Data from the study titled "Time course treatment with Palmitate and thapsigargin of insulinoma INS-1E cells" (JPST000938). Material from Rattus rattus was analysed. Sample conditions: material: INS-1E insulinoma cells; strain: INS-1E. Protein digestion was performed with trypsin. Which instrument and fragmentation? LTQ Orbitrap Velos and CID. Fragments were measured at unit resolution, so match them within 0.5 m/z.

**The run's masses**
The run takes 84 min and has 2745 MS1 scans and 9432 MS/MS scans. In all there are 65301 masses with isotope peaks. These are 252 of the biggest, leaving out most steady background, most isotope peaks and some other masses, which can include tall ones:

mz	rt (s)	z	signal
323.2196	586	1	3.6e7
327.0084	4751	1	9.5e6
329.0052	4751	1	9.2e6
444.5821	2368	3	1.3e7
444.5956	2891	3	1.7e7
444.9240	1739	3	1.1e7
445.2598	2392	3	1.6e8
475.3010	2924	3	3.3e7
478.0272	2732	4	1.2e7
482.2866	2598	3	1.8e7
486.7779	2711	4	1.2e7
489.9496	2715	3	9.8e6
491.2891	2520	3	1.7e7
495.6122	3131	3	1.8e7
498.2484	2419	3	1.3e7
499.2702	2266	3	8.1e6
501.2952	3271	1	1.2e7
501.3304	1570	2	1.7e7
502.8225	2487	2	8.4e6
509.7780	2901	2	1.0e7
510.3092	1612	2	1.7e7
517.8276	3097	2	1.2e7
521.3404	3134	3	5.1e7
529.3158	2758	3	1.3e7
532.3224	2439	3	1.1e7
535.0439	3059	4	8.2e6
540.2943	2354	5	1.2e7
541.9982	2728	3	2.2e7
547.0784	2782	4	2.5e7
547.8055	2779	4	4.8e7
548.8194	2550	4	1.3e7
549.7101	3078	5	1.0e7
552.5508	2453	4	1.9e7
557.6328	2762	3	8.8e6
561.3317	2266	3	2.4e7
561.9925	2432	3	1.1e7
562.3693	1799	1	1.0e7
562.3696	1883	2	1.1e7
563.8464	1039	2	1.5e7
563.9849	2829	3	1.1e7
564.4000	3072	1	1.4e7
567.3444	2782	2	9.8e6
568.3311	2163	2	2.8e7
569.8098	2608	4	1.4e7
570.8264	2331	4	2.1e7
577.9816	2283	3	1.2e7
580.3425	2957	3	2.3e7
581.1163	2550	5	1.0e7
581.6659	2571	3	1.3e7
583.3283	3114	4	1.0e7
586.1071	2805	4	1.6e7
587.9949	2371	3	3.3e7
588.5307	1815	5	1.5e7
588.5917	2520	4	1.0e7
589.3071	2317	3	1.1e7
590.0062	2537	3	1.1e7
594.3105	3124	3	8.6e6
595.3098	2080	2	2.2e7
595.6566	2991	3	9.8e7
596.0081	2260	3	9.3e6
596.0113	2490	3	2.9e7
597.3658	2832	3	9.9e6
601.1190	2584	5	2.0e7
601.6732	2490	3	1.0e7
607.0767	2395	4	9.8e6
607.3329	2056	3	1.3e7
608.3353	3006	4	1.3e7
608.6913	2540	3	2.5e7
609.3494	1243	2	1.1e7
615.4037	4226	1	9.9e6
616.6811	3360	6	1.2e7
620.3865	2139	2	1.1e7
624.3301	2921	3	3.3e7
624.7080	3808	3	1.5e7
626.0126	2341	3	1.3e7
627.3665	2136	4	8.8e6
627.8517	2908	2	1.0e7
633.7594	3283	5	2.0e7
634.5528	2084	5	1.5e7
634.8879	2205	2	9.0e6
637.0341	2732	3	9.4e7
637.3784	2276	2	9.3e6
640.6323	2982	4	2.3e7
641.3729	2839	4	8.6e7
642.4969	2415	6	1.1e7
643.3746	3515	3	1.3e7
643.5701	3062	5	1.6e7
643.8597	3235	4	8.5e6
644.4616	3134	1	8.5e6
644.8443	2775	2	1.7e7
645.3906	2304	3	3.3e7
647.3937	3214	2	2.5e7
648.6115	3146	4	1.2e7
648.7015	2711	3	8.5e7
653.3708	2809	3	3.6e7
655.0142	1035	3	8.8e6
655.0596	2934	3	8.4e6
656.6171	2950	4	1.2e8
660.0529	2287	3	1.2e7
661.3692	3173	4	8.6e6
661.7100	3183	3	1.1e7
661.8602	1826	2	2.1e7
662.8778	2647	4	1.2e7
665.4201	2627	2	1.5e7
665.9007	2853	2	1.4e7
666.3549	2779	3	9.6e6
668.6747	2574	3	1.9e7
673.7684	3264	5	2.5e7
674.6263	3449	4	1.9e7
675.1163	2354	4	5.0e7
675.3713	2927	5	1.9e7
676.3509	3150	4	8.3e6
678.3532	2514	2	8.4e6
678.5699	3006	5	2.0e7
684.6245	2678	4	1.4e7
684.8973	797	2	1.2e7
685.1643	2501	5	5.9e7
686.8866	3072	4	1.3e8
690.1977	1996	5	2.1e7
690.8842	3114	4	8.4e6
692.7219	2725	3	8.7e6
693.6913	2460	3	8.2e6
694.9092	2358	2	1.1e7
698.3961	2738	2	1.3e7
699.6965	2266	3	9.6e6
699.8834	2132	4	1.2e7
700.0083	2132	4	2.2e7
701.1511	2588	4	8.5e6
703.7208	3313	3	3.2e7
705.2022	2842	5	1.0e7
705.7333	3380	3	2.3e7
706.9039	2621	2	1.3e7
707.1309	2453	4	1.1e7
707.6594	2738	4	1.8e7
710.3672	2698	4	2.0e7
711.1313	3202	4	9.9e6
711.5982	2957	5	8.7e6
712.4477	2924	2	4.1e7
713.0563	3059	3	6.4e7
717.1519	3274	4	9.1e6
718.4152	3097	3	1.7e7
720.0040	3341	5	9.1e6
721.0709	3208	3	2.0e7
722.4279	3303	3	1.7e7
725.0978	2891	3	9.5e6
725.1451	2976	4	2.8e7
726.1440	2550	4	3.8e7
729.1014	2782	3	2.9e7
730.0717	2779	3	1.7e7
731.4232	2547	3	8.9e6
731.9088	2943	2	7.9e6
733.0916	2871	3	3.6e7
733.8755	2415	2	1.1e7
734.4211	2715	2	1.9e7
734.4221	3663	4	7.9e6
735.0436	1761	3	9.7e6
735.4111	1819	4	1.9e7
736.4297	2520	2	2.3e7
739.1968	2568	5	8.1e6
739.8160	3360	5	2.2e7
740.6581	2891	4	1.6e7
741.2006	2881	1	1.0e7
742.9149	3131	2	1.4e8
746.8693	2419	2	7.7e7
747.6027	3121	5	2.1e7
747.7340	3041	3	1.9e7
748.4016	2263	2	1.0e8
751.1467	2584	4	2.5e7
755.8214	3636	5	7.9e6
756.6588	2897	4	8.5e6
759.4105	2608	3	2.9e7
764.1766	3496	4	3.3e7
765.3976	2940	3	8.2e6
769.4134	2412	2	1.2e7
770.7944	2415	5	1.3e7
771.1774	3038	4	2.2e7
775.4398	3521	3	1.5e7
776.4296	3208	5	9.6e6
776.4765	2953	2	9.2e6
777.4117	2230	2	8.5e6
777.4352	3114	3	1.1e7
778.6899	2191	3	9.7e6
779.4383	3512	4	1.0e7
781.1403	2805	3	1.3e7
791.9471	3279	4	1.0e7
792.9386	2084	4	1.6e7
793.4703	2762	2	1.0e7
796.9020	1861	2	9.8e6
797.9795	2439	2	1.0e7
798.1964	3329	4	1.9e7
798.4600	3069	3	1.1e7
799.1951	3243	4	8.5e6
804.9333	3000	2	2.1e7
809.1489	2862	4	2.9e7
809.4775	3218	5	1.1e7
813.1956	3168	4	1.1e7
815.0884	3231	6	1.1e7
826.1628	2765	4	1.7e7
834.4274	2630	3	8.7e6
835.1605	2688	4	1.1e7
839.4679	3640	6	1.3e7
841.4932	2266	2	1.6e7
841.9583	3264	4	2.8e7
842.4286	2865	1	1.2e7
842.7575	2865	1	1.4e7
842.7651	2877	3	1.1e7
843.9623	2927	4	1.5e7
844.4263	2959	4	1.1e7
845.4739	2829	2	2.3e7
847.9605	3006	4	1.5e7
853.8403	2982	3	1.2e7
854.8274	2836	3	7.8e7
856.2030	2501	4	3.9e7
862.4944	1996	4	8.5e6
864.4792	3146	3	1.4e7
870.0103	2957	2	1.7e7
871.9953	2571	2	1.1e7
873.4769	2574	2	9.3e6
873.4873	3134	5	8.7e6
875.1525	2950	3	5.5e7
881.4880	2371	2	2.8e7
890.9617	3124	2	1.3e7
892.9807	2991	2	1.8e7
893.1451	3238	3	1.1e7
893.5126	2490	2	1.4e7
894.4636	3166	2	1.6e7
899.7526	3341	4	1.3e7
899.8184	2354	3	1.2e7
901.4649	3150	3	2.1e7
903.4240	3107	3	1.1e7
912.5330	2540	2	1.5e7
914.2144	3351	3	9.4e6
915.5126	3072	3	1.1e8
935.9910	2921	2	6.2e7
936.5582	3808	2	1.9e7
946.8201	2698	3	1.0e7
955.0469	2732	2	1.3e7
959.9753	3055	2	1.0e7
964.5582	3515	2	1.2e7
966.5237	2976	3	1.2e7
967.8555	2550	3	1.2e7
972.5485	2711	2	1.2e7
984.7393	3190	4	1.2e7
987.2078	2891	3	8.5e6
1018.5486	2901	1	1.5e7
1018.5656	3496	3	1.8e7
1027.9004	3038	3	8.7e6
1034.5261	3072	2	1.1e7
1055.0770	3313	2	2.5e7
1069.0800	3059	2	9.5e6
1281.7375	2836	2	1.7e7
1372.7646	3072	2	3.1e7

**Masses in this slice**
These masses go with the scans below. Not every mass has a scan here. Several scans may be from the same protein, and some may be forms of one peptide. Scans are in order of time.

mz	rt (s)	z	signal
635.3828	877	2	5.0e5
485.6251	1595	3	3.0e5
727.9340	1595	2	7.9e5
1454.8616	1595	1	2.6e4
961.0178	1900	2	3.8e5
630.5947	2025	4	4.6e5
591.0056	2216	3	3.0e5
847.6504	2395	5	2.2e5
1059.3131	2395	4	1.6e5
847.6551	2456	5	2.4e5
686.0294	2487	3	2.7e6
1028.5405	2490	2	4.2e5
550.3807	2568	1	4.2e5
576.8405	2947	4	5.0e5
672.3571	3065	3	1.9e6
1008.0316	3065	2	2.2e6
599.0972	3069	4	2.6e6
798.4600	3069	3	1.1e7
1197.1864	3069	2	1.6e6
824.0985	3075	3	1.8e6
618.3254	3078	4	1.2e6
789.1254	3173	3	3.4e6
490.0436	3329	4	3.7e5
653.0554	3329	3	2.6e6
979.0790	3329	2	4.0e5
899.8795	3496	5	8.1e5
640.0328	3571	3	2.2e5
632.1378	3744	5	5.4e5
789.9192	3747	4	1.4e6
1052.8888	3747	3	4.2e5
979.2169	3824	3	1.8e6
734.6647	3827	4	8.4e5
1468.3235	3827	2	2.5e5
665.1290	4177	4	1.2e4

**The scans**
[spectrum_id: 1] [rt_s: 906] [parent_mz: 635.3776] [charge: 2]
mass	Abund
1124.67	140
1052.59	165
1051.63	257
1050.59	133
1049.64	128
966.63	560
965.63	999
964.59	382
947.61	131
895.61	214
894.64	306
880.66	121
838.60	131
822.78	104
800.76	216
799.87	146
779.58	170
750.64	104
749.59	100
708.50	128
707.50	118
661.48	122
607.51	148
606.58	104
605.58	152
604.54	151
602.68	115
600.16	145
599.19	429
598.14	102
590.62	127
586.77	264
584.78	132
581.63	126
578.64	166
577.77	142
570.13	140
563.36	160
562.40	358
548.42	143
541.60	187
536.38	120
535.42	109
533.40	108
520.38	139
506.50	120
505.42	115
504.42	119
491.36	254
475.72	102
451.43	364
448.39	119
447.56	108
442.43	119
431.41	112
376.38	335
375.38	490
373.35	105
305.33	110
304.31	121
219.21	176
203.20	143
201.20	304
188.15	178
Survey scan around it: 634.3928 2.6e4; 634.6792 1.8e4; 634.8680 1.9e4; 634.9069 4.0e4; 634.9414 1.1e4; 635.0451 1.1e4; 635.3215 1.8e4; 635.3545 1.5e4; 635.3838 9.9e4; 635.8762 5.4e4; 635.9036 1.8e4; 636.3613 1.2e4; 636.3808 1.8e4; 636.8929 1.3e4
Proposed sequence: no reliable match

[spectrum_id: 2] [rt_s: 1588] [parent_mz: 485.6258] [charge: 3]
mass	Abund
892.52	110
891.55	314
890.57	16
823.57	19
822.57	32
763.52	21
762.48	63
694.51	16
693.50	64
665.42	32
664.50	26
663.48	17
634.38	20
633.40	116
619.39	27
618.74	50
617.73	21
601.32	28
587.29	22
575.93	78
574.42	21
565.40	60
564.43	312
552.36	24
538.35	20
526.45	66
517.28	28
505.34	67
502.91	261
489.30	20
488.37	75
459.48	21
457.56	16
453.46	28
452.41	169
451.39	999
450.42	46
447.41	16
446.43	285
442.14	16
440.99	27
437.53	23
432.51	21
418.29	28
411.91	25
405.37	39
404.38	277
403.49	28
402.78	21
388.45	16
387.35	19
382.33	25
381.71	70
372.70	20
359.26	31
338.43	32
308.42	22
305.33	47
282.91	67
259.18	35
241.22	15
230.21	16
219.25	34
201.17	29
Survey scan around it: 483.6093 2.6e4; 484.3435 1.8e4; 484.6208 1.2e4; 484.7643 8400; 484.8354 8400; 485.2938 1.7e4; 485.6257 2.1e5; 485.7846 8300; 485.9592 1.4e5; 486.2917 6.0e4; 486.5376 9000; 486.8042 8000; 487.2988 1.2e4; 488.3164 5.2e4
Proposed sequence: (+304.21)-VTQEEIK(+304.21) [98%]
From: Histone deacetylase complex subunit SAP18 (Sap18, G3V7F6, Rattus norvegicus)
What each peak is:
- 451.39: y1
- 564.43: y2
- 693.50: y3
- 822.57: y4
- 411.91: y4 2+
- 526.45: y6 2+
- 404.38: b1
- 505.34: b2
- 633.40: b3
- 762.48: b4
- 891.55: b5
- 446.43: b5 2+
- 502.91: b6 2+
- 405.37: b1 13C
- 452.41: y1 13C
- 565.40: y2 13C
- 634.38: b3 13C
- 694.51: y3 13C
- 763.52: b4 13C
- 823.57: y4 13C
- 892.52: b5 13C

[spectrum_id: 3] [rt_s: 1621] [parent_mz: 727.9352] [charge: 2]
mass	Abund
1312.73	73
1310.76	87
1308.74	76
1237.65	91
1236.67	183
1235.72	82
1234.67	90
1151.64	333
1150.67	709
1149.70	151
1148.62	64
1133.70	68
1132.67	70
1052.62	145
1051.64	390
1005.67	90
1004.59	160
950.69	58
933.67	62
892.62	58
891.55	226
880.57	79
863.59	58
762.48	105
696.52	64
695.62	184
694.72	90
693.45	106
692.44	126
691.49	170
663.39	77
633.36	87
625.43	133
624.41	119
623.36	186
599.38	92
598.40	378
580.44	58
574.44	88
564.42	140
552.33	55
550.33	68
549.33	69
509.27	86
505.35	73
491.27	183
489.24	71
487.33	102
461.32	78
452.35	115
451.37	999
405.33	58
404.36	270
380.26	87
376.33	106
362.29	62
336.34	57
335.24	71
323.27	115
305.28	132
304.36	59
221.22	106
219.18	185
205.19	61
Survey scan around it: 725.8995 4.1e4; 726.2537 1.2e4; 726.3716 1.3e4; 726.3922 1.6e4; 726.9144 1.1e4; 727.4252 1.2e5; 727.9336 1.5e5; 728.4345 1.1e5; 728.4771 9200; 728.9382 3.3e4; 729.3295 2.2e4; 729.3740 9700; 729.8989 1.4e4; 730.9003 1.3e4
Same neutral mass as scan 2, at another charge. Recurring here: that scan's b1, b2, b3, b4, b5, y1, y2 and y3.
Proposed sequence: (+304.21)-VTQEEIK(+304.21) [99%]
From: Histone deacetylase complex subunit SAP18 (Sap18, G3V7F6, Rattus norvegicus)
What each peak is:
- 451.37: y1
- 564.42: y2
- 693.45: y3
- 950.69: y5
- 1051.64: y6
- 404.36: b1
- 505.35: b2
- 633.36: b3
- 762.48: b4
- 891.55: b5
- 1004.59: b6
- 933.67: y5-NH3
- 487.33: b2-H2O
- 376.33: a1
- 863.59: a5
- 405.33: b1 13C
- 452.35: y1 13C
- 892.62: b5 13C
- 1005.67: b6 13C
- 1052.62: y6 13C

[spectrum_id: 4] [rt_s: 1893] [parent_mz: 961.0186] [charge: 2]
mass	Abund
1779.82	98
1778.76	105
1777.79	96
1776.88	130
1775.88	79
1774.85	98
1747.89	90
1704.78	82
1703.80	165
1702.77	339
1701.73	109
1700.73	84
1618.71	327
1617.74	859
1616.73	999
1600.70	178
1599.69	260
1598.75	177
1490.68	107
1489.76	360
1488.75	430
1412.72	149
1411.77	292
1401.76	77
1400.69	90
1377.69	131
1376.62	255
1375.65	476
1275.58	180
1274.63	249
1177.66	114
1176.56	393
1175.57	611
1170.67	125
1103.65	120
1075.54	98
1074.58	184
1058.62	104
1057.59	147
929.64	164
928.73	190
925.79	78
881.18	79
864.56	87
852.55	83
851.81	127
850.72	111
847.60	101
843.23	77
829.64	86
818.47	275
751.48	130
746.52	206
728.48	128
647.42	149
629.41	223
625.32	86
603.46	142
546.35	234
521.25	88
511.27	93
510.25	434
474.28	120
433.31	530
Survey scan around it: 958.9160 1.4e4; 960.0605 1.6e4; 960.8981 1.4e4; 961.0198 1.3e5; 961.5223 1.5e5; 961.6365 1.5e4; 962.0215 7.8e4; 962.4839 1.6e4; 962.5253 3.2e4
Proposed sequence: (+304.21)-QLTVTQQSQEEVAR [99%]
From: RCG21182, isoform CRA_a (rCG_21182, A6J123, Rattus norvegicus)
What each peak is:
- 474.28: y4
- 603.46: y5
- 818.47: y7
- 1074.58: y9
- 1175.57: y10
- 1274.63: y11
- 1375.65: y12
- 1488.75: y13
- 433.31: b1
- 546.35: b2
- 647.42: b3
- 746.52: b4
- 847.60: b5
- 1103.65: b7
- 629.41: b3-H2O
- 728.48: b4-H2O
- 1075.54: y9 13C
- 1176.56: y10 13C
- 1275.58: y11 13C
- 1376.62: y12 13C
- 1489.76: y13 13C

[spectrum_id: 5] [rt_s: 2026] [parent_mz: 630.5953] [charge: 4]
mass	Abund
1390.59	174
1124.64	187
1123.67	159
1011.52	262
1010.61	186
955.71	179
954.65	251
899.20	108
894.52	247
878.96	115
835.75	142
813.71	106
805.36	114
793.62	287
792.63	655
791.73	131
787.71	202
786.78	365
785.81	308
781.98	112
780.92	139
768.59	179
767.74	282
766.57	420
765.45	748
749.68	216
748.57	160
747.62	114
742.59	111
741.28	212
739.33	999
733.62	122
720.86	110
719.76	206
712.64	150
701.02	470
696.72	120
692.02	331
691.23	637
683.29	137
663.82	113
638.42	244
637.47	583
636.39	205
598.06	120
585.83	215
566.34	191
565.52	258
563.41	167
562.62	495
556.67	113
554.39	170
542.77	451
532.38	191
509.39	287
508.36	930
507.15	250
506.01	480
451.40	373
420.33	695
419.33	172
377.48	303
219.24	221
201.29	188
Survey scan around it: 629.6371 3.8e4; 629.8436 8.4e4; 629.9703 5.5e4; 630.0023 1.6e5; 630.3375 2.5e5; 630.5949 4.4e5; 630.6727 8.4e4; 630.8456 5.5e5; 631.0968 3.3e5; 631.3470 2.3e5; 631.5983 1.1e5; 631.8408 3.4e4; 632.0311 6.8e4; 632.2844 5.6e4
Proposed sequence: (+304.21)-DSEEEGAGPVDRLPVRGK(+304.21) [99%]
From: RING-type E3 ubiquitin transferase (Pja1, A0A8I6AEG5, Rattus norvegicus)
What each peak is:
- 451.40: y1
- 508.36: y2
- 565.52: y7 2+
- 749.68: y11 2+
- 813.71: y13 2+
- 542.77: y13 3+
- 585.83: y14 3+
- 701.02: y17 3+
- 420.33: b1
- 636.39: b3
- 765.45: b4
- 894.52: b5
- 1390.59: b11
- 878.96: b14 2+
- 509.39: y2 13C
- 766.57: b4 13C

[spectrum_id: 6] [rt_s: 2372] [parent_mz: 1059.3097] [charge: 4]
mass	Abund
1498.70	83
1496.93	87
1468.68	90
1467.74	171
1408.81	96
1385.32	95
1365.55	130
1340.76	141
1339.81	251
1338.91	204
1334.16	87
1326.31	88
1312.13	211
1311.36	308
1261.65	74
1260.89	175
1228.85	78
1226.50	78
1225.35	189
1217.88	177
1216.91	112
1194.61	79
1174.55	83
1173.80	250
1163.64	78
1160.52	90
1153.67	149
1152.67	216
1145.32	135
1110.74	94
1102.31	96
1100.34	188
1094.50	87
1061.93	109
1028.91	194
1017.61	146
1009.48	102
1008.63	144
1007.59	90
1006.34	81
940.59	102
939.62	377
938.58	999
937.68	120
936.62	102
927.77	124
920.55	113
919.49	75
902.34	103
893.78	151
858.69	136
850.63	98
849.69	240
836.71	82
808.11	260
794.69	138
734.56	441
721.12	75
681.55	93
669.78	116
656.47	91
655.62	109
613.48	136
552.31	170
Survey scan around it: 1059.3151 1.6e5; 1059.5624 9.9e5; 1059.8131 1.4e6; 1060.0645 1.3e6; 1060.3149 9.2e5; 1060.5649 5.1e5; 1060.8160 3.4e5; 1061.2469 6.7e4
Proposed sequence: (+304.21)-TK(+304.21)SENGLEFTSSGSANTETTK(+304.21)VNGSLETK(+304.21) [90%]
From: Non-selective voltage-gated ion channel VDAC1 (Vdac1, Q9Z2L0, Rattus norvegicus)
What each peak is:
- 552.31: y2
- 681.55: y3
- 938.58: y6
- 1216.91: y18 2+
- 613.48: b6 2+
- 1338.91: b7
- 1467.74: b8
- 808.11: b9 2+
- 858.69: b10 2+
- 1017.61: b14 2+
- 1160.52: b17 2+
- 1225.35: b18 2+
- 1326.31: b20 2+
- 920.55: y6-H2O
- 734.56: b8 2+ or y15 3+
- 1008.63: b14-H2O 2+ or y13 2+
- 939.62: y6 13C
- 1468.68: b8 13C

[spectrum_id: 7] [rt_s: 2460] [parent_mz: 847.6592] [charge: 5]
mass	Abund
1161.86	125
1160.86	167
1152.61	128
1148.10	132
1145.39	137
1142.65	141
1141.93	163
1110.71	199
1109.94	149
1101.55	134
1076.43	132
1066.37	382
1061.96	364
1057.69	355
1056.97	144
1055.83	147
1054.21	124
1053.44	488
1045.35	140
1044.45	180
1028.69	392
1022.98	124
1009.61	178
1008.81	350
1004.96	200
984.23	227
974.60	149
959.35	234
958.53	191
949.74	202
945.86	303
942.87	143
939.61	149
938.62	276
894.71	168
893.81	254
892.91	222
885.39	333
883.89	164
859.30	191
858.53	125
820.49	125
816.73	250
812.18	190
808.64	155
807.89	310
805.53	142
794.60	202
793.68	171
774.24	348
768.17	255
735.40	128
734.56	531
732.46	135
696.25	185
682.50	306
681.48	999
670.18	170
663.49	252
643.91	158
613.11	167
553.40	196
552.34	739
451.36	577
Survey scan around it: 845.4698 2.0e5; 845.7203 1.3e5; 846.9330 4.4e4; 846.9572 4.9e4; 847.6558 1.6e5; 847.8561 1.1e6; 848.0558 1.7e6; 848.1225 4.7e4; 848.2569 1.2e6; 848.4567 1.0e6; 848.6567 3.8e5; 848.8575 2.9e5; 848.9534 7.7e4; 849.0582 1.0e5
The same neutral mass as scan 6, at another charge. Recurring here: scan 6's b10 2+, b17 2+, y2, y3 and y6.
Proposed sequence: (+304.21)-TK(+304.21)SENGLEFTSSGSANTETTK(+304.21)VNGSLETK(+304.21) [99%]
From: Non-selective voltage-gated ion channel VDAC1 (Vdac1, Q9Z2L0, Rattus norvegicus)
What each peak is:
- 451.36: y1
- 552.34: y2
- 681.48: y3
- 794.60: y4
- 938.62: y6
- 670.18: b7 2+
- 858.53: b10 2+
- 945.86: b12 2+
- 1053.44: b15 2+
- 1160.86: b17 2+
- 1028.69: b21 3+
- 1061.96: b22 3+
- 663.49: y3-H2O
- 734.56: b8 2+ or y15 3+
- 1008.81: y13 2+ or b14-H2O 2+
- 553.40: y2 13C
- 682.50: y3 13C
- 939.61: y6 13C

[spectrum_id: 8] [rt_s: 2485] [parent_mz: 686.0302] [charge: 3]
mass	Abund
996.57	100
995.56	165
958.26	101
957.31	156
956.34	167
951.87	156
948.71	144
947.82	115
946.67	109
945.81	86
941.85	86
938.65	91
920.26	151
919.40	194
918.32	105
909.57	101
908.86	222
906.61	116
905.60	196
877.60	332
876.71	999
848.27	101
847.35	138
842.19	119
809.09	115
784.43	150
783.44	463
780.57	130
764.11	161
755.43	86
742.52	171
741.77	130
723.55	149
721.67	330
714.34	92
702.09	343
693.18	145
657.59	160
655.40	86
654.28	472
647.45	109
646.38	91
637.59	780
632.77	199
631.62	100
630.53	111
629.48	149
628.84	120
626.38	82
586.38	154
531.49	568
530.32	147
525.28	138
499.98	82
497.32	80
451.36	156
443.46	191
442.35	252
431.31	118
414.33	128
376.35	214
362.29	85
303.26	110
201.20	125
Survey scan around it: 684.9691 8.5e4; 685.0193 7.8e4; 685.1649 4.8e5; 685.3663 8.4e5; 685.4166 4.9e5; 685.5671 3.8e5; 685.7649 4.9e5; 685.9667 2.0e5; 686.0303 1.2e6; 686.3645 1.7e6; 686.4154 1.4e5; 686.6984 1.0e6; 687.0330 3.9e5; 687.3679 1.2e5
Proposed sequence: (+304.21)-GYEEPDRYIVVGAQR [99%]
From: Transferrin receptor protein 1 (Tfrc, Q99376, Rattus norvegicus)
What each peak is:
- 303.26: y2
- 431.31: y4
- 530.32: y5
- 629.48: y6
- 742.52: y7
- 905.60: y8
- 531.49: y9 2+
- 637.59: y11 2+
- 702.09: y12 2+
- 362.29: b1
- 525.28: b2
- 654.28: b3
- 783.44: b4
- 995.56: b6
- 714.34: b9 2+
- 764.11: b10 2+
- 842.19: b12 2+
- 497.32: a2
- 626.38: a3
- 655.40: b3 13C
- 784.43: b4 13C
- 906.61: y8 13C
- 996.57: b6 13C

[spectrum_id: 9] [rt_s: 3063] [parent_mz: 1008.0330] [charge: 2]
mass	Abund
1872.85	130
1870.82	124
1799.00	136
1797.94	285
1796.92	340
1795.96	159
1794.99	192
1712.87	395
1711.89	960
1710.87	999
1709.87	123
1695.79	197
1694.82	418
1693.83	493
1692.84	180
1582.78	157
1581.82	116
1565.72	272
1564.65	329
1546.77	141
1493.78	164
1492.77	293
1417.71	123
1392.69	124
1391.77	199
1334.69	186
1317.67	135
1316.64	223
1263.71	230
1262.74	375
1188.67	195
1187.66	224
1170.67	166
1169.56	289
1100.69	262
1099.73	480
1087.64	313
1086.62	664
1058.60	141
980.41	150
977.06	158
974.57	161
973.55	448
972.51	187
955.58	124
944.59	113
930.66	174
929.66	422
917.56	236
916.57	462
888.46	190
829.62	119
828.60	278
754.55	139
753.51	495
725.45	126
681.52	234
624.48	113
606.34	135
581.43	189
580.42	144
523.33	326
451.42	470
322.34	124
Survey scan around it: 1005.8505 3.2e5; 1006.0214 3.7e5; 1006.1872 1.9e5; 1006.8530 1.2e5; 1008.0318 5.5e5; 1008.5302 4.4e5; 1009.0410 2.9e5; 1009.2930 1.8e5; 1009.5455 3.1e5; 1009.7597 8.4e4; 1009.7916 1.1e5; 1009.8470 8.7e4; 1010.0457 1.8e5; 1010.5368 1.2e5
Proposed sequence: (+304.21)-W(+31.99)TEYGLTFTEK(+304.21) [90%]
From: Non-selective voltage-gated ion channel VDAC1 (Vdac1, Q9Z2L0, Rattus norvegicus)
What each peak is:
- 451.42: y1
- 580.42: y2
- 681.52: y3
- 828.60: y4
- 929.66: y5
- 1099.73: y7
- 1262.74: y8
- 1391.77: y9
- 1492.77: y10
- 523.33: b1
- 624.48: b2
- 753.51: b3
- 916.57: b4
- 973.55: b5
- 1086.62: b6
- 1187.66: b7
- 1334.69: b8
- 606.34: b2-H2O
- 955.58: b5-H2O
- 1417.71: b9-H2O
- 1546.77: b10-H2O
- 725.45: a3
- 888.46: a4
- 1058.60: a6
- 754.55: b3 13C
- 829.62: y4 13C
- 917.56: b4 13C
- 930.66: y5 13C
- 974.57: b5 13C
- 1087.64: b6 13C
- 1100.69: y7 13C
- 1188.67: b7 13C
- 1263.71: y8 13C
- 1392.69: y9 13C
- 1493.78: y10 13C

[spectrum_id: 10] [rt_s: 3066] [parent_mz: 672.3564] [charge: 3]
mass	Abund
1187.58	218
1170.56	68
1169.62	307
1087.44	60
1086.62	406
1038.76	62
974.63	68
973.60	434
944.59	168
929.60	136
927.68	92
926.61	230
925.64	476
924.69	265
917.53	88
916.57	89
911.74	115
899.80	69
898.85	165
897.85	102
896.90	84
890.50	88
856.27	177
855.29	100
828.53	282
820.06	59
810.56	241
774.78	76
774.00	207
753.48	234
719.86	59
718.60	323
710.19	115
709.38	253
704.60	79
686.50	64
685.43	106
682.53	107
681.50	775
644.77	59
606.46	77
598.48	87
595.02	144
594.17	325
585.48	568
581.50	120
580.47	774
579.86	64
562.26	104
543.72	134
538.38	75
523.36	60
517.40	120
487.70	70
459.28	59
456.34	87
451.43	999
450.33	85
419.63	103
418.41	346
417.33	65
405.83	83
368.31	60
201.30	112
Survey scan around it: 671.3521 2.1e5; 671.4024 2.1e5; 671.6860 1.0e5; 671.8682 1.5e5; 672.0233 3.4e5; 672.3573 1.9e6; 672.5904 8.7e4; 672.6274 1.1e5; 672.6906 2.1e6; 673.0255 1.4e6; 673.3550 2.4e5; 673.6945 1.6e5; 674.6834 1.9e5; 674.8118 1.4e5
The same neutral mass as scan 9, in a different charge state and at about the same time. Recurring here: that scan's b5, b6, b7, y1, y2, y3, y4 and y5.
Proposed sequence: (+304.21)-W(+31.99)TEYGLTFTEK(+304.21) [90%]
From: Non-selective voltage-gated ion channel VDAC1 (Vdac1, Q9Z2L0, Rattus norvegicus)
What each peak is:
- 451.43: y1
- 580.47: y2
- 681.50: y3
- 828.53: y4
- 929.60: y5
- 523.36: b1
- 753.48: b3
- 916.57: b4
- 973.60: b5
- 1086.62: b6
- 543.72: b6 2+
- 1187.58: b7
- 594.17: b7 2+
- 718.60: b9 2+
- 810.56: y4-H2O
- 456.34: y5-H2O 2+
- 606.46: b2-H2O
- 1169.62: b7-H2O
- 585.48: b7-H2O 2+
- 709.38: b9-H2O 2+
- 774.00: b10-H2O 2+
- 581.50: y2 13C
- 682.53: y3 13C
- 974.63: b5 13C
- 1087.44: b6 13C
- 1170.56: b7-H2O 13C

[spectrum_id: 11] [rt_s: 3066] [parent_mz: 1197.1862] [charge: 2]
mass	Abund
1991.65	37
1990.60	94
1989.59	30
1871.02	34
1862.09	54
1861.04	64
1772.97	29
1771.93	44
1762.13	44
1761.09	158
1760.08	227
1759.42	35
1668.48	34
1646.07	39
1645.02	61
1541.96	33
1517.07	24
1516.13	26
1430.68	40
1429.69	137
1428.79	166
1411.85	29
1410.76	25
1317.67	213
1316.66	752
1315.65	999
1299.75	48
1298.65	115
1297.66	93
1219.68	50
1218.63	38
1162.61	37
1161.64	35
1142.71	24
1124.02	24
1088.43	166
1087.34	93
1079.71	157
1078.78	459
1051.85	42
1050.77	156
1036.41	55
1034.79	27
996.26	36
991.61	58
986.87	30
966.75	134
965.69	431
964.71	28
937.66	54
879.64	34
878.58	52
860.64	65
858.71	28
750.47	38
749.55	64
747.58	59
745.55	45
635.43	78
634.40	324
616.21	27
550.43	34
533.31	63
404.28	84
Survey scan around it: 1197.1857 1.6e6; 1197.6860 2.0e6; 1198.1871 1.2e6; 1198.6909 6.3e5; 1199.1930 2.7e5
Proposed sequence: (+304.21)-VEK(+304.21)IPGGIIEDSC(+57.02)VLR [99%]
From: T-complex protein 1 subunit gamma (Cct3, Q6P502, Rattus norvegicus)
What each peak is:
- 634.40: y5
- 878.58: y7
- 991.61: y8
- 1161.64: y10
- 1218.63: y11
- 1315.65: y12
- 1428.79: y13
- 1861.04: y14
- 404.28: b1
- 533.31: b2
- 965.69: b3
- 1078.78: b4
- 1516.13: b9
- 1645.02: b10
- 1760.08: b11
- 1297.66: y12-H2O
- 1298.65: y12-NH3
- 1410.76: y13-H2O
- 1411.85: y13-NH3
- 937.66: a3
- 1050.77: a4
- 635.43: y5 13C
- 879.64: y7 13C
- 966.75: b3 13C
- 1079.71: b4 13C
- 1299.75: y12-NH3 13C
- 1316.66: y12 13C
- 1429.69: y13 13C
- 1517.07: b9 13C
- 1646.07: b10 13C
- 1761.09: b11 13C
- 1862.09: y14 13C

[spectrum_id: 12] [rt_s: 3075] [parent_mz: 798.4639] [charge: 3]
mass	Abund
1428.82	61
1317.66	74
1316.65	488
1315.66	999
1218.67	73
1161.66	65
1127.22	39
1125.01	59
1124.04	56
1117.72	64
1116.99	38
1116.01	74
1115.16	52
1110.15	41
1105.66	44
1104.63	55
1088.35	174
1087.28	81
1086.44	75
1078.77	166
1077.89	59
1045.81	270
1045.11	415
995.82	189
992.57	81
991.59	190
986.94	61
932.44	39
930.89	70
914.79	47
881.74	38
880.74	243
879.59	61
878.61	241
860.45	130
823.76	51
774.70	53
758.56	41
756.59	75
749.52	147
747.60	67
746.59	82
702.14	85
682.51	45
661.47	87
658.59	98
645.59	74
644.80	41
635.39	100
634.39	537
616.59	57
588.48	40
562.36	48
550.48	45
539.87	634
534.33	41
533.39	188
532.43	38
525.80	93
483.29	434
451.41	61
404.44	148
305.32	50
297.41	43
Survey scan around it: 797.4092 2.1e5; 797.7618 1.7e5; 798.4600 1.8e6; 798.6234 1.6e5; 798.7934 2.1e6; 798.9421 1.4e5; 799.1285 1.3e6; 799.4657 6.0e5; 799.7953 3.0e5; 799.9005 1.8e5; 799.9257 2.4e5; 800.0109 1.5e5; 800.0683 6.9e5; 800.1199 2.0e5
Same neutral mass as scan 11, at another charge and at about the same time. Shared peaks include scan 11's b4, y5, y7, y8, y10, y11, y12 and y13.
Proposed sequence: (+304.21)-VEK(+304.21)IPGGIIEDSC(+57.02)VLR [99%]
From: T-complex protein 1 subunit gamma (Cct3, Q6P502, Rattus norvegicus)
What each peak is:
- 634.39: y5
- 749.52: y6
- 878.61: y7
- 991.59: y8
- 1104.63: y9
- 1161.66: y10
- 1218.67: y11
- 1315.66: y12
- 658.59: y12 2+
- 1428.82: y13
- 995.82: y15 2+
- 404.44: b1
- 533.39: b2
- 483.29: b3 2+
- 1078.77: b4
- 539.87: b4 2+
- 588.48: b5 2+
- 645.59: b7 2+
- 702.14: b8 2+
- 758.56: b9 2+
- 880.74: b11 2+
- 1110.15: b15 2+
- 860.45: y7-H2O
- 534.33: b2 13C
- 635.39: y5 13C
- 879.59: y7 13C
- 992.57: y8 13C
- 1105.66: y9 13C
- 1316.65: y12 13C

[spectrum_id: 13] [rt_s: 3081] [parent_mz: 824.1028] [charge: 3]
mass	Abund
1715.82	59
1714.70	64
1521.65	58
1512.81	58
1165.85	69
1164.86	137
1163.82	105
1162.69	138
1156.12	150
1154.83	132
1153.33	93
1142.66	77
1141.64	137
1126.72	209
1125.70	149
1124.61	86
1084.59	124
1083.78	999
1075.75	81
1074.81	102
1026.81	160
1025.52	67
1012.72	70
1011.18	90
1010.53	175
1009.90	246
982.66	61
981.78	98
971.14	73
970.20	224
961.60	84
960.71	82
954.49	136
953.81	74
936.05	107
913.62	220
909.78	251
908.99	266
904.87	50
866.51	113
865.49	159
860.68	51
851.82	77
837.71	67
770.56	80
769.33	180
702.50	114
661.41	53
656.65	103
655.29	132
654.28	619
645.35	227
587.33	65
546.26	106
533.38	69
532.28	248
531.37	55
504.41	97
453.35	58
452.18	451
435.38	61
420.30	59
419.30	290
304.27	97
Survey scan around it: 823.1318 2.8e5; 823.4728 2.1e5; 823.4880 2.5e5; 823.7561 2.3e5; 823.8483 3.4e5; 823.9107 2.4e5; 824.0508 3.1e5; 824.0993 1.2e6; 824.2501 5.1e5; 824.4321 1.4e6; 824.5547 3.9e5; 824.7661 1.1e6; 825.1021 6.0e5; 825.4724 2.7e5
Proposed sequence: (+304.21)-NIIGYFEQK(+304.21)DSDNYR [99%]
From: Endoplasmic reticulum resident protein 44 (Erp44, A6KJF6, Rattus norvegicus)
What each peak is:
- 452.18: y3
- 654.28: y5
- 769.33: y6
- 913.62: y12 2+
- 970.20: y13 2+
- 1026.81: y14 2+
- 419.30: b1
- 532.28: b2
- 645.35: b3
- 702.50: b4
- 865.49: b5
- 1012.72: b6
- 1141.64: b7
- 851.82: b9 2+
- 908.99: b10 2+
- 1009.90: b12 2+
- 1124.61: b7-NH3
- 504.41: a2
- 420.30: b1 13C
- 453.35: y3 13C
- 533.38: b2 13C
- 655.29: y5 13C
- 866.51: b5 13C
- 1142.66: b7 13C

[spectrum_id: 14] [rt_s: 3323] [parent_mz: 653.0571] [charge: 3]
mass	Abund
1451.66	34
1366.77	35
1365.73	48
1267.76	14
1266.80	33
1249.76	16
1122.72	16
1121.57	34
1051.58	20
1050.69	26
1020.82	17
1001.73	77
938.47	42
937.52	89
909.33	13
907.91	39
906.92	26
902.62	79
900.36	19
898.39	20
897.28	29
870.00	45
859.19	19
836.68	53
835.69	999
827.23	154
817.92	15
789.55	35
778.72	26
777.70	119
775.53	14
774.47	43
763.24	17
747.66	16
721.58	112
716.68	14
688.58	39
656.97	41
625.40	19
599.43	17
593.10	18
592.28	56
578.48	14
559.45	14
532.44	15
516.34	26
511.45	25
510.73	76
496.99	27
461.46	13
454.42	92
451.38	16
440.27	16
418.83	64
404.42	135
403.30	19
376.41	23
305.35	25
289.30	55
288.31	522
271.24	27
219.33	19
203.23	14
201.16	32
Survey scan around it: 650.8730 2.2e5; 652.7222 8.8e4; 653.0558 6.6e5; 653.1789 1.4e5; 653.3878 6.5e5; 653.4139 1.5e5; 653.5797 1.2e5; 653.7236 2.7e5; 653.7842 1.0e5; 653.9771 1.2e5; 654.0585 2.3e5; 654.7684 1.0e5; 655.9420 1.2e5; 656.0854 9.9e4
Proposed sequence: (+304.21)-VK(+304.21)ALYEELDLR [99%]
From: Farnesyl pyrophosphate synthase (Fdps, P05369, Rattus norvegicus)
What each peak is:
- 288.31: y2
- 516.34: y4
- 774.47: y6
- 937.52: y7
- 1050.69: y8
- 1121.57: y9
- 777.70: y10 2+
- 404.42: b1
- 836.68: b2
- 418.83: b2 2+
- 454.42: b3 2+
- 1020.82: b4
- 656.97: b6 2+
- 721.58: b7 2+
- 835.69: b9 2+
- 271.24: y2-NH3
- 827.23: b9-NH3 2+
- 376.41: a1
- 775.53: y6 13C
- 938.47: y7 13C
- 1051.58: y8 13C
- 1122.72: y9 13C

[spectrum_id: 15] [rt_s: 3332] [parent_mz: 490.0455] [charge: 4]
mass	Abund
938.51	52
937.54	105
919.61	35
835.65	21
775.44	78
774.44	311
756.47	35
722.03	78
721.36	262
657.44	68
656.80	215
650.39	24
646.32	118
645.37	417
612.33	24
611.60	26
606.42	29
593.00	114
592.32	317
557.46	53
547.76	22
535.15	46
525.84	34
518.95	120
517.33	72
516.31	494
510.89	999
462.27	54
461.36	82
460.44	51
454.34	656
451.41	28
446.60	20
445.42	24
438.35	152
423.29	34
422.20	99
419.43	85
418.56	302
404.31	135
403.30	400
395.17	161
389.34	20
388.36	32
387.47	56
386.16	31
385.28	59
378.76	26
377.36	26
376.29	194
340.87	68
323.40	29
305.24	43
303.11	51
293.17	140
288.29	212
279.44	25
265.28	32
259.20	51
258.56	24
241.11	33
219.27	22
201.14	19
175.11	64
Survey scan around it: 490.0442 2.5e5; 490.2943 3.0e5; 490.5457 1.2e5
Same neutral mass as scan 14, in a different charge state and at about the same time. Shared peaks include that scan's b3 2+, b6 2+, b7 2+, b9 2+, y2, y4, y6 and y7.
Proposed sequence: (+304.21)-VK(+304.21)ALYEELDLR [99%]
From: Farnesyl pyrophosphate synthase (Fdps, P05369, Rattus norvegicus)
What each peak is:
- 175.11: y1
- 288.29: y2
- 403.30: y3
- 516.31: y4
- 645.37: y5
- 323.40: y5 2+
- 774.44: y6
- 937.54: y7
- 525.84: y8 2+
- 518.95: y10 3+
- 454.34: b3 2+
- 510.89: b4 2+
- 592.32: b5 2+
- 656.80: b6 2+
- 721.36: b7 2+
- 835.65: b9 2+
- 385.28: y3-H2O
- 756.47: y6-H2O
- 376.29: a1
- 517.33: y4 13C
- 646.32: y5 13C
- 775.44: y6 13C
- 938.51: y7 13C

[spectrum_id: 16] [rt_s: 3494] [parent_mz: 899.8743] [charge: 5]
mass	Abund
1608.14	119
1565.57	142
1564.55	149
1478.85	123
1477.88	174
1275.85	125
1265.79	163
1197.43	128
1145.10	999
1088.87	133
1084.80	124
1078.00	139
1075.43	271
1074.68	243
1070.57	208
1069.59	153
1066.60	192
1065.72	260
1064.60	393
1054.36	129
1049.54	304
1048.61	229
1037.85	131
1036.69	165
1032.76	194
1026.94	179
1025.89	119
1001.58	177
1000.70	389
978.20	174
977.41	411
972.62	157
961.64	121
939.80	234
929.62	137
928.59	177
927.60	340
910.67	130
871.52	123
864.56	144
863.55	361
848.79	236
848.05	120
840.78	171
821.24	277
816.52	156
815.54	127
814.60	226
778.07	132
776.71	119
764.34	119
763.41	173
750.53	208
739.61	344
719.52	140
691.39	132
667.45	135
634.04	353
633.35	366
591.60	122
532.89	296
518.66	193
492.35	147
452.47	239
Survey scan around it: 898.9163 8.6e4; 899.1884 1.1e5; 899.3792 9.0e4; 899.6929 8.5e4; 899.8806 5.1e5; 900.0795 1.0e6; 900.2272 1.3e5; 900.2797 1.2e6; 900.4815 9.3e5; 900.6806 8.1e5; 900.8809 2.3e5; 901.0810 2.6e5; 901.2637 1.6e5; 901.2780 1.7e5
Proposed sequence: (+304.21)-FSQM(+15.99)LHPIFEEASDVIK(+304.21)EEYPDK(+304.21)NQVVFAR [99%]
From: Endoplasmic reticulum resident protein 44 (Erp44, A6KJF6, Rattus norvegicus)
What each peak is:
- 492.35: y4
- 591.60: y5
- 719.52: y6
- 1265.79: y8
- 1477.88: y10
- 739.61: y10 2+
- 821.24: y11 2+
- 848.79: y16 3+
- 939.80: y19 3+
- 1025.89: y21 3+
- 1145.10: y24 3+
- 452.47: b1
- 667.45: b3
- 814.60: b4
- 927.60: b5
- 1064.60: b6
- 532.89: b6 2+
- 840.78: b11 2+
- 977.41: b14 2+
- 1026.94: b15 2+
- 1078.00: b22 3+
- 816.52: y7-NH3
- 1036.69: a6
- 815.54: b4 13C
- 928.59: b5 13C
- 1065.72: b6 13C
- 1478.85: y10 13C

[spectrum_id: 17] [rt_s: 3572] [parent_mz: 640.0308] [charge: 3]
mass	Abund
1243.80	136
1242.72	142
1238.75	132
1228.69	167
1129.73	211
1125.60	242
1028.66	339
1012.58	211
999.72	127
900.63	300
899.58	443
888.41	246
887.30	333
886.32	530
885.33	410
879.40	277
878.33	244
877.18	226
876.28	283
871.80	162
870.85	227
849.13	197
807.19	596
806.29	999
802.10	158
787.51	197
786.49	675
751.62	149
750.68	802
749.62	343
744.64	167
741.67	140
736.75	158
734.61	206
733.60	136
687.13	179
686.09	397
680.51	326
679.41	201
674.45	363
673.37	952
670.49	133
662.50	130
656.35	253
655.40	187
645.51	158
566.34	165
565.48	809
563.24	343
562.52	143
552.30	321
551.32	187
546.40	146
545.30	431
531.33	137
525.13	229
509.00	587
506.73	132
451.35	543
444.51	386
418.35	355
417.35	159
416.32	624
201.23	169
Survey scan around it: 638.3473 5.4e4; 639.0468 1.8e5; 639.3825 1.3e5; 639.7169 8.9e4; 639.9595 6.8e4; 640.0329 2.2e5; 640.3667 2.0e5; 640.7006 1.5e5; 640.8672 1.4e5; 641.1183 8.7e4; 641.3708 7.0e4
Proposed sequence: (+304.21)-DFINW(+31.99)LIQTK(+304.21) [35%]; alternatively something else [65%]
From: Pro-glucagon (Gcg, P06883, Rattus norvegicus), if the peptide is right
What each peak is:
- 451.35: y1
- 552.30: y2
- 680.51: y3
- 1012.58: b5
- 506.73: b5 2+
- 1125.60: b6
- 734.61: b9 2+
- 563.24: y6 2+ or b6 2+
- 662.50: y3-H2O or b3-H2O
- 1238.75: y7 or b7

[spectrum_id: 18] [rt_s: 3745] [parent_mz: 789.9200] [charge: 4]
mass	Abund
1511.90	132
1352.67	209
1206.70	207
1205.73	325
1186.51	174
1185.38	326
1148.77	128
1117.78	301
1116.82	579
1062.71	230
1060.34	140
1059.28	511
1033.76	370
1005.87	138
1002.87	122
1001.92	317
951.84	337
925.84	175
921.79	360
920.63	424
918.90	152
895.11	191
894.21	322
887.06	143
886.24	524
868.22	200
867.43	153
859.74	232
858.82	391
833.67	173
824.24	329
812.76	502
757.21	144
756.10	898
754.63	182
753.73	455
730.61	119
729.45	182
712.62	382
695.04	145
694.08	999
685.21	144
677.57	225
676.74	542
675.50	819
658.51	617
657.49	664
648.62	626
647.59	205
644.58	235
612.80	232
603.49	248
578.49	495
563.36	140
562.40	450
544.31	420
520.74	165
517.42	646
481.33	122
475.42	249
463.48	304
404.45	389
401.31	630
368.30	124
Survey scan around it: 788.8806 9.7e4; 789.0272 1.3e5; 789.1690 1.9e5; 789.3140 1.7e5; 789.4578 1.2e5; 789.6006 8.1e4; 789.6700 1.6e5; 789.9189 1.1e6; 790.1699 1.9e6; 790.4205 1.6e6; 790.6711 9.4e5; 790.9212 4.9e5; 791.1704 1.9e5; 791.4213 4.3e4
Proposed sequence: (+304.21)-VASILHDDC(+57.02)AFLSAFGDLSK(+304.21)PER [99%]
From: Endoplasmic reticulum resident protein 44 (Erp44, A6KJF6, Rattus norvegicus)
What each peak is:
- 401.31: y3
- 833.67: y4
- 920.63: y5
- 1033.76: y6
- 517.42: y6 2+
- 1148.77: y7
- 1205.73: y8
- 603.49: y8 2+
- 712.62: y10 2+
- 756.10: y11 2+
- 812.76: y12 2+
- 886.24: y13 2+
- 1001.92: y15 2+
- 1059.28: y16 2+
- 1116.82: y17 2+
- 1185.38: y18 2+
- 404.45: b1
- 475.42: b2
- 562.40: b3
- 675.50: b4
- 463.48: b6 2+
- 520.74: b7 2+
- 578.49: b8 2+
- 694.08: b10 2+
- 824.24: b12 2+
- 867.43: b13 2+
- 1062.71: b17 2+
- 657.49: b4-H2O
- 563.36: b3 13C
- 1206.70: y8 13C

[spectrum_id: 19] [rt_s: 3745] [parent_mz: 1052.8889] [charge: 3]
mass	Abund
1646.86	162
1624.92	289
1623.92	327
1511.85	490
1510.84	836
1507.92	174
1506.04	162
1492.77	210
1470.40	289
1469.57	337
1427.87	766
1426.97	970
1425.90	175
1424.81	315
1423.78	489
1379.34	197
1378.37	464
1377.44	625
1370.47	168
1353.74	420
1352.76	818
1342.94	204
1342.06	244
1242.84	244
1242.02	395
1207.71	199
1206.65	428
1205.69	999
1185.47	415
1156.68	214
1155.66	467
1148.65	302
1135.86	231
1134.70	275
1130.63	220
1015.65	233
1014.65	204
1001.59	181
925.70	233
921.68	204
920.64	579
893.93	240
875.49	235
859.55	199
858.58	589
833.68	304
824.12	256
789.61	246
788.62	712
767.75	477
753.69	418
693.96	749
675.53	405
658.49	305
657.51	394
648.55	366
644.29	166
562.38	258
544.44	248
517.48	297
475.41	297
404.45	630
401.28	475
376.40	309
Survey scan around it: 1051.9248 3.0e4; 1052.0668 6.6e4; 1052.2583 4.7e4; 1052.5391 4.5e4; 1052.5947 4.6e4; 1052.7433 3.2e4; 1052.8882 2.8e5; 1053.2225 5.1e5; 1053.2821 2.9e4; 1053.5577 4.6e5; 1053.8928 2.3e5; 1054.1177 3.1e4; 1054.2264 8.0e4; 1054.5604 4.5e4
Same neutral mass as scan 18, at another charge and at about the same time. The peaks in common include scan 18's y3, y4, y5, y6 2+, y7, y8, y15 2+ and y18 2+.
Proposed sequence: (+304.21)-VASILHDDC(+57.02)AFLSAFGDLSK(+304.21)PER [99%]
From: Endoplasmic reticulum resident protein 44 (Erp44, A6KJF6, Rattus norvegicus)
What each peak is:
- 401.28: y3
- 833.68: y4
- 920.64: y5
- 517.48: y6 2+
- 1148.65: y7
- 1205.69: y8
- 1352.76: y9
- 1423.78: y10
- 1510.84: y11
- 1623.92: y12
- 1001.59: y15 2+
- 1185.47: y18 2+
- 1242.02: y19 2+
- 1342.06: y21 2+
- 1377.44: y22 2+
- 404.45: b1
- 475.41: b2
- 562.38: b3
- 675.53: b4
- 788.62: b5
- 925.70: b6
- 1155.66: b8
- 693.96: b10 2+
- 767.75: b11 2+
- 1646.86: b12
- 824.12: b12 2+
- 1015.65: y6-H2O
- 1130.63: y7-H2O
- 544.44: b3-H2O
- 657.51: b4-H2O
- 858.58: b13-H2O 2+
- 893.93: b14-H2O 2+
- 376.40: a1
- 789.61: b5 13C
- 1156.68: b8 13C
- 1206.65: y8 13C
- 1353.74: y9 13C
- 1424.81: y10 13C
- 1511.85: y11 13C
- 1624.92: y12 13C

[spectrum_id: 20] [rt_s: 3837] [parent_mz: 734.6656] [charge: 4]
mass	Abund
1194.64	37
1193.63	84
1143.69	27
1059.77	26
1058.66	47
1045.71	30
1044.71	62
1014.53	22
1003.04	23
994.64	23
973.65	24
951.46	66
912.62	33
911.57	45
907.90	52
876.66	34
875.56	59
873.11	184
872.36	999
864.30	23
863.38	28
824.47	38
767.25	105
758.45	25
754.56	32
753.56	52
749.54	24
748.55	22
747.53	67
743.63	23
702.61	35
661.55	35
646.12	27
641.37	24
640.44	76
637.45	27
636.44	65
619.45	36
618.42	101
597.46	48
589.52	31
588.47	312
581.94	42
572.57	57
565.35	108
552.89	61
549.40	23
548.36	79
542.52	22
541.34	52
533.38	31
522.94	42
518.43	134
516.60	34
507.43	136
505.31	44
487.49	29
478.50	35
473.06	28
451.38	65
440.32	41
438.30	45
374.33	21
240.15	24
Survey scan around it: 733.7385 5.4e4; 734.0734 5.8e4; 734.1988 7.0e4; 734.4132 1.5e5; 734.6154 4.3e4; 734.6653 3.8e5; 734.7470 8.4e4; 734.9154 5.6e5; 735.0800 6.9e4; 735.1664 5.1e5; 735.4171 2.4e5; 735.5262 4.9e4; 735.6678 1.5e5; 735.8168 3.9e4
Proposed sequence: (+304.21)-SLIEQC(+57.02)SAPLPPSIFLELANK(+304.21) [99%]
From: Farnesyl pyrophosphate synthase (Fdps, P05369, Rattus norvegicus)
What each peak is:
- 451.38: y1
- 565.35: y2
- 636.44: y3
- 749.54: y4
- 767.25: y11 2+
- 872.36: y13 2+
- 505.31: b2
- 618.42: b3
- 747.53: b4
- 875.56: b5
- 518.43: b6 2+
- 1193.63: b8
- 548.36: y2-NH3
- 588.47: b8-H2O 2+
- 549.40: y2-NH3 13C
- 637.45: y3 13C
- 748.55: b4 13C
- 876.66: b5 13C
- 1194.64: b8 13C

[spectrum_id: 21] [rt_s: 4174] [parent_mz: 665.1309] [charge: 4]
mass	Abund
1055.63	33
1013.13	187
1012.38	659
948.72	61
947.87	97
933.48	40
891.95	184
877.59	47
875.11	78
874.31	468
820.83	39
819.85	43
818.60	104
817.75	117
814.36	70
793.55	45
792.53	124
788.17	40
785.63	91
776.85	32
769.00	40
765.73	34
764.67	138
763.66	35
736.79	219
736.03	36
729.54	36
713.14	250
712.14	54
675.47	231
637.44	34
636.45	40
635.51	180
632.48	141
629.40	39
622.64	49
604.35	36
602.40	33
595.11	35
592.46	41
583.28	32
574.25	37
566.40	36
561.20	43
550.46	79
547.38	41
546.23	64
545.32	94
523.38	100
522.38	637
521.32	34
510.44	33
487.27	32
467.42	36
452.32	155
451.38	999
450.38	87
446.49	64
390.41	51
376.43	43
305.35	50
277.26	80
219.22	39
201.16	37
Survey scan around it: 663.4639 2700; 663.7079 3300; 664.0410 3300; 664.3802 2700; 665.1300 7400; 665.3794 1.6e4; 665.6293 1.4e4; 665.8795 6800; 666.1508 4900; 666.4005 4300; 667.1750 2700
Proposed sequence: (+304.21)-SSIAEVQSEIERIFELAK(+304.21) [99%]
From: Voltage-dependent L-type calcium channel subunit beta-3 (Cacnb3, P54287, Rattus norvegicus)
What each peak is:
- 451.38: y1
- 522.38: y2
- 635.51: y3
- 764.67: y4
- 712.14: y9 2+
- 592.46: b3
- 792.53: b5
- 817.75: b12 2+
- 874.31: b13 2+
- 947.87: b14 2+
- 1012.38: b15 2+
- 452.32: y1 13C
- 523.38: y2 13C
- 636.45: y3 13C
- 765.73: y4 13C
- 793.55: b5 13C

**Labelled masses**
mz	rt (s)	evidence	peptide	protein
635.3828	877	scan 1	unassigned	-
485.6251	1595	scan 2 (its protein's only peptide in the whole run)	(+304.21)-VTQEEIK(+304.21)	Sap18 (rests on one peptide)
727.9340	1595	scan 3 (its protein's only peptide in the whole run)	(+304.21)-VTQEEIK(+304.21)	Sap18 (rests on one peptide)
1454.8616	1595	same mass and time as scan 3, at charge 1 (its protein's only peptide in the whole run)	(+304.21)-VTQEEIK(+304.21)	Sap18 (rests on one peptide)
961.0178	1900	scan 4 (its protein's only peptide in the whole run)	(+304.21)-QLTVTQQSQEEVAR	RCG21182, isoform CRA_a (A6J123) (rests on one peptide)
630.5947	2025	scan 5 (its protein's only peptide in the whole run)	(+304.21)-DSEEEGAGPVDRLPVRGK(+304.21)	Pja1 (rests on one peptide)
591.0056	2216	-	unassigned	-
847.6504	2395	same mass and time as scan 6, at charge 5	(+304.21)-TK(+304.21)SENGLEFTSSGSANTETTK(+304.21)VNGSLETK(+304.21)	Vdac1
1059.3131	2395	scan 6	(+304.21)-TK(+304.21)SENGLEFTSSGSANTETTK(+304.21)VNGSLETK(+304.21)	Vdac1
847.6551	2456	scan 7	(+304.21)-TK(+304.21)SENGLEFTSSGSANTETTK(+304.21)VNGSLETK(+304.21)	Vdac1
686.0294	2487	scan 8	(+304.21)-GYEEPDRYIVVGAQR	Tfrc
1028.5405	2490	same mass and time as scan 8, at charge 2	(+304.21)-GYEEPDRYIVVGAQR	Tfrc
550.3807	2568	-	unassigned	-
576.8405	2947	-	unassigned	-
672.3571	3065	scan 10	(+304.21)-W(+31.99)TEYGLTFTEK(+304.21)	Vdac1
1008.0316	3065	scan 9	(+304.21)-W(+31.99)TEYGLTFTEK(+304.21)	Vdac1
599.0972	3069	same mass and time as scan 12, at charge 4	(+304.21)-VEK(+304.21)IPGGIIEDSC(+57.02)VLR	Cct3
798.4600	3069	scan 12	(+304.21)-VEK(+304.21)IPGGIIEDSC(+57.02)VLR	Cct3
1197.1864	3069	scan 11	(+304.21)-VEK(+304.21)IPGGIIEDSC(+57.02)VLR	Cct3
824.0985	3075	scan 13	(+304.21)-NIIGYFEQK(+304.21)DSDNYR	Erp44
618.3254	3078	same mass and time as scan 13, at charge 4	(+304.21)-NIIGYFEQK(+304.21)DSDNYR	Erp44
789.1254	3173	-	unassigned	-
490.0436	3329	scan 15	(+304.21)-VK(+304.21)ALYEELDLR	Fdps
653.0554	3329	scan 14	(+304.21)-VK(+304.21)ALYEELDLR	Fdps
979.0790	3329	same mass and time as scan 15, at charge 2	(+304.21)-VK(+304.21)ALYEELDLR	Fdps
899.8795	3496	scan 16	(+304.21)-FSQM(+15.99)LHPIFEEASDVIK(+304.21)EEYPDK(+304.21)NQVVFAR	Erp44
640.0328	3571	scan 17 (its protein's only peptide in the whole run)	(+304.21)-DFINW(+31.99)LIQTK(+304.21) (only a guess)	Gcg, if the peptide is right (rests on one peptide)
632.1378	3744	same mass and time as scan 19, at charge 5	(+304.21)-VASILHDDC(+57.02)AFLSAFGDLSK(+304.21)PER	Erp44
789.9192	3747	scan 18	(+304.21)-VASILHDDC(+57.02)AFLSAFGDLSK(+304.21)PER	Erp44
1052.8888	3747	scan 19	(+304.21)-VASILHDDC(+57.02)AFLSAFGDLSK(+304.21)PER	Erp44
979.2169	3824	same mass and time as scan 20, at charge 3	(+304.21)-SLIEQC(+57.02)SAPLPPSIFLELANK(+304.21)	Fdps
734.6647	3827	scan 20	(+304.21)-SLIEQC(+57.02)SAPLPPSIFLELANK(+304.21)	Fdps
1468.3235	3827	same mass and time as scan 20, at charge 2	(+304.21)-SLIEQC(+57.02)SAPLPPSIFLELANK(+304.21)	Fdps
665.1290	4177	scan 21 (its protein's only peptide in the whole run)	(+304.21)-SSIAEVQSEIERIFELAK(+304.21)	Cacnb3 (rests on one peptide)

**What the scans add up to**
- Scans 6, 7, 9 and 10: 2 peptides of Non-selective voltage-gated ion channel VDAC1 (Vdac1, Q9Z2L0, Rattus norvegicus). These scans cover residues 33-61 and 64-74 of its 283 residues.
- Scans 13, 16, 18 and 19: 3 peptides of Endoplasmic reticulum resident protein 44 (Erp44, A6KJF6, Rattus norvegicus). These scans cover residues 60-89, 162-176 and 181-203 of its 406 residues.
- Scans 14, 15 and 20: 2 peptides of Farnesyl pyrophosphate synthase (Fdps, P05369, Rattus norvegicus). These scans cover residues 301-311 and 327-347 of its 353 residues.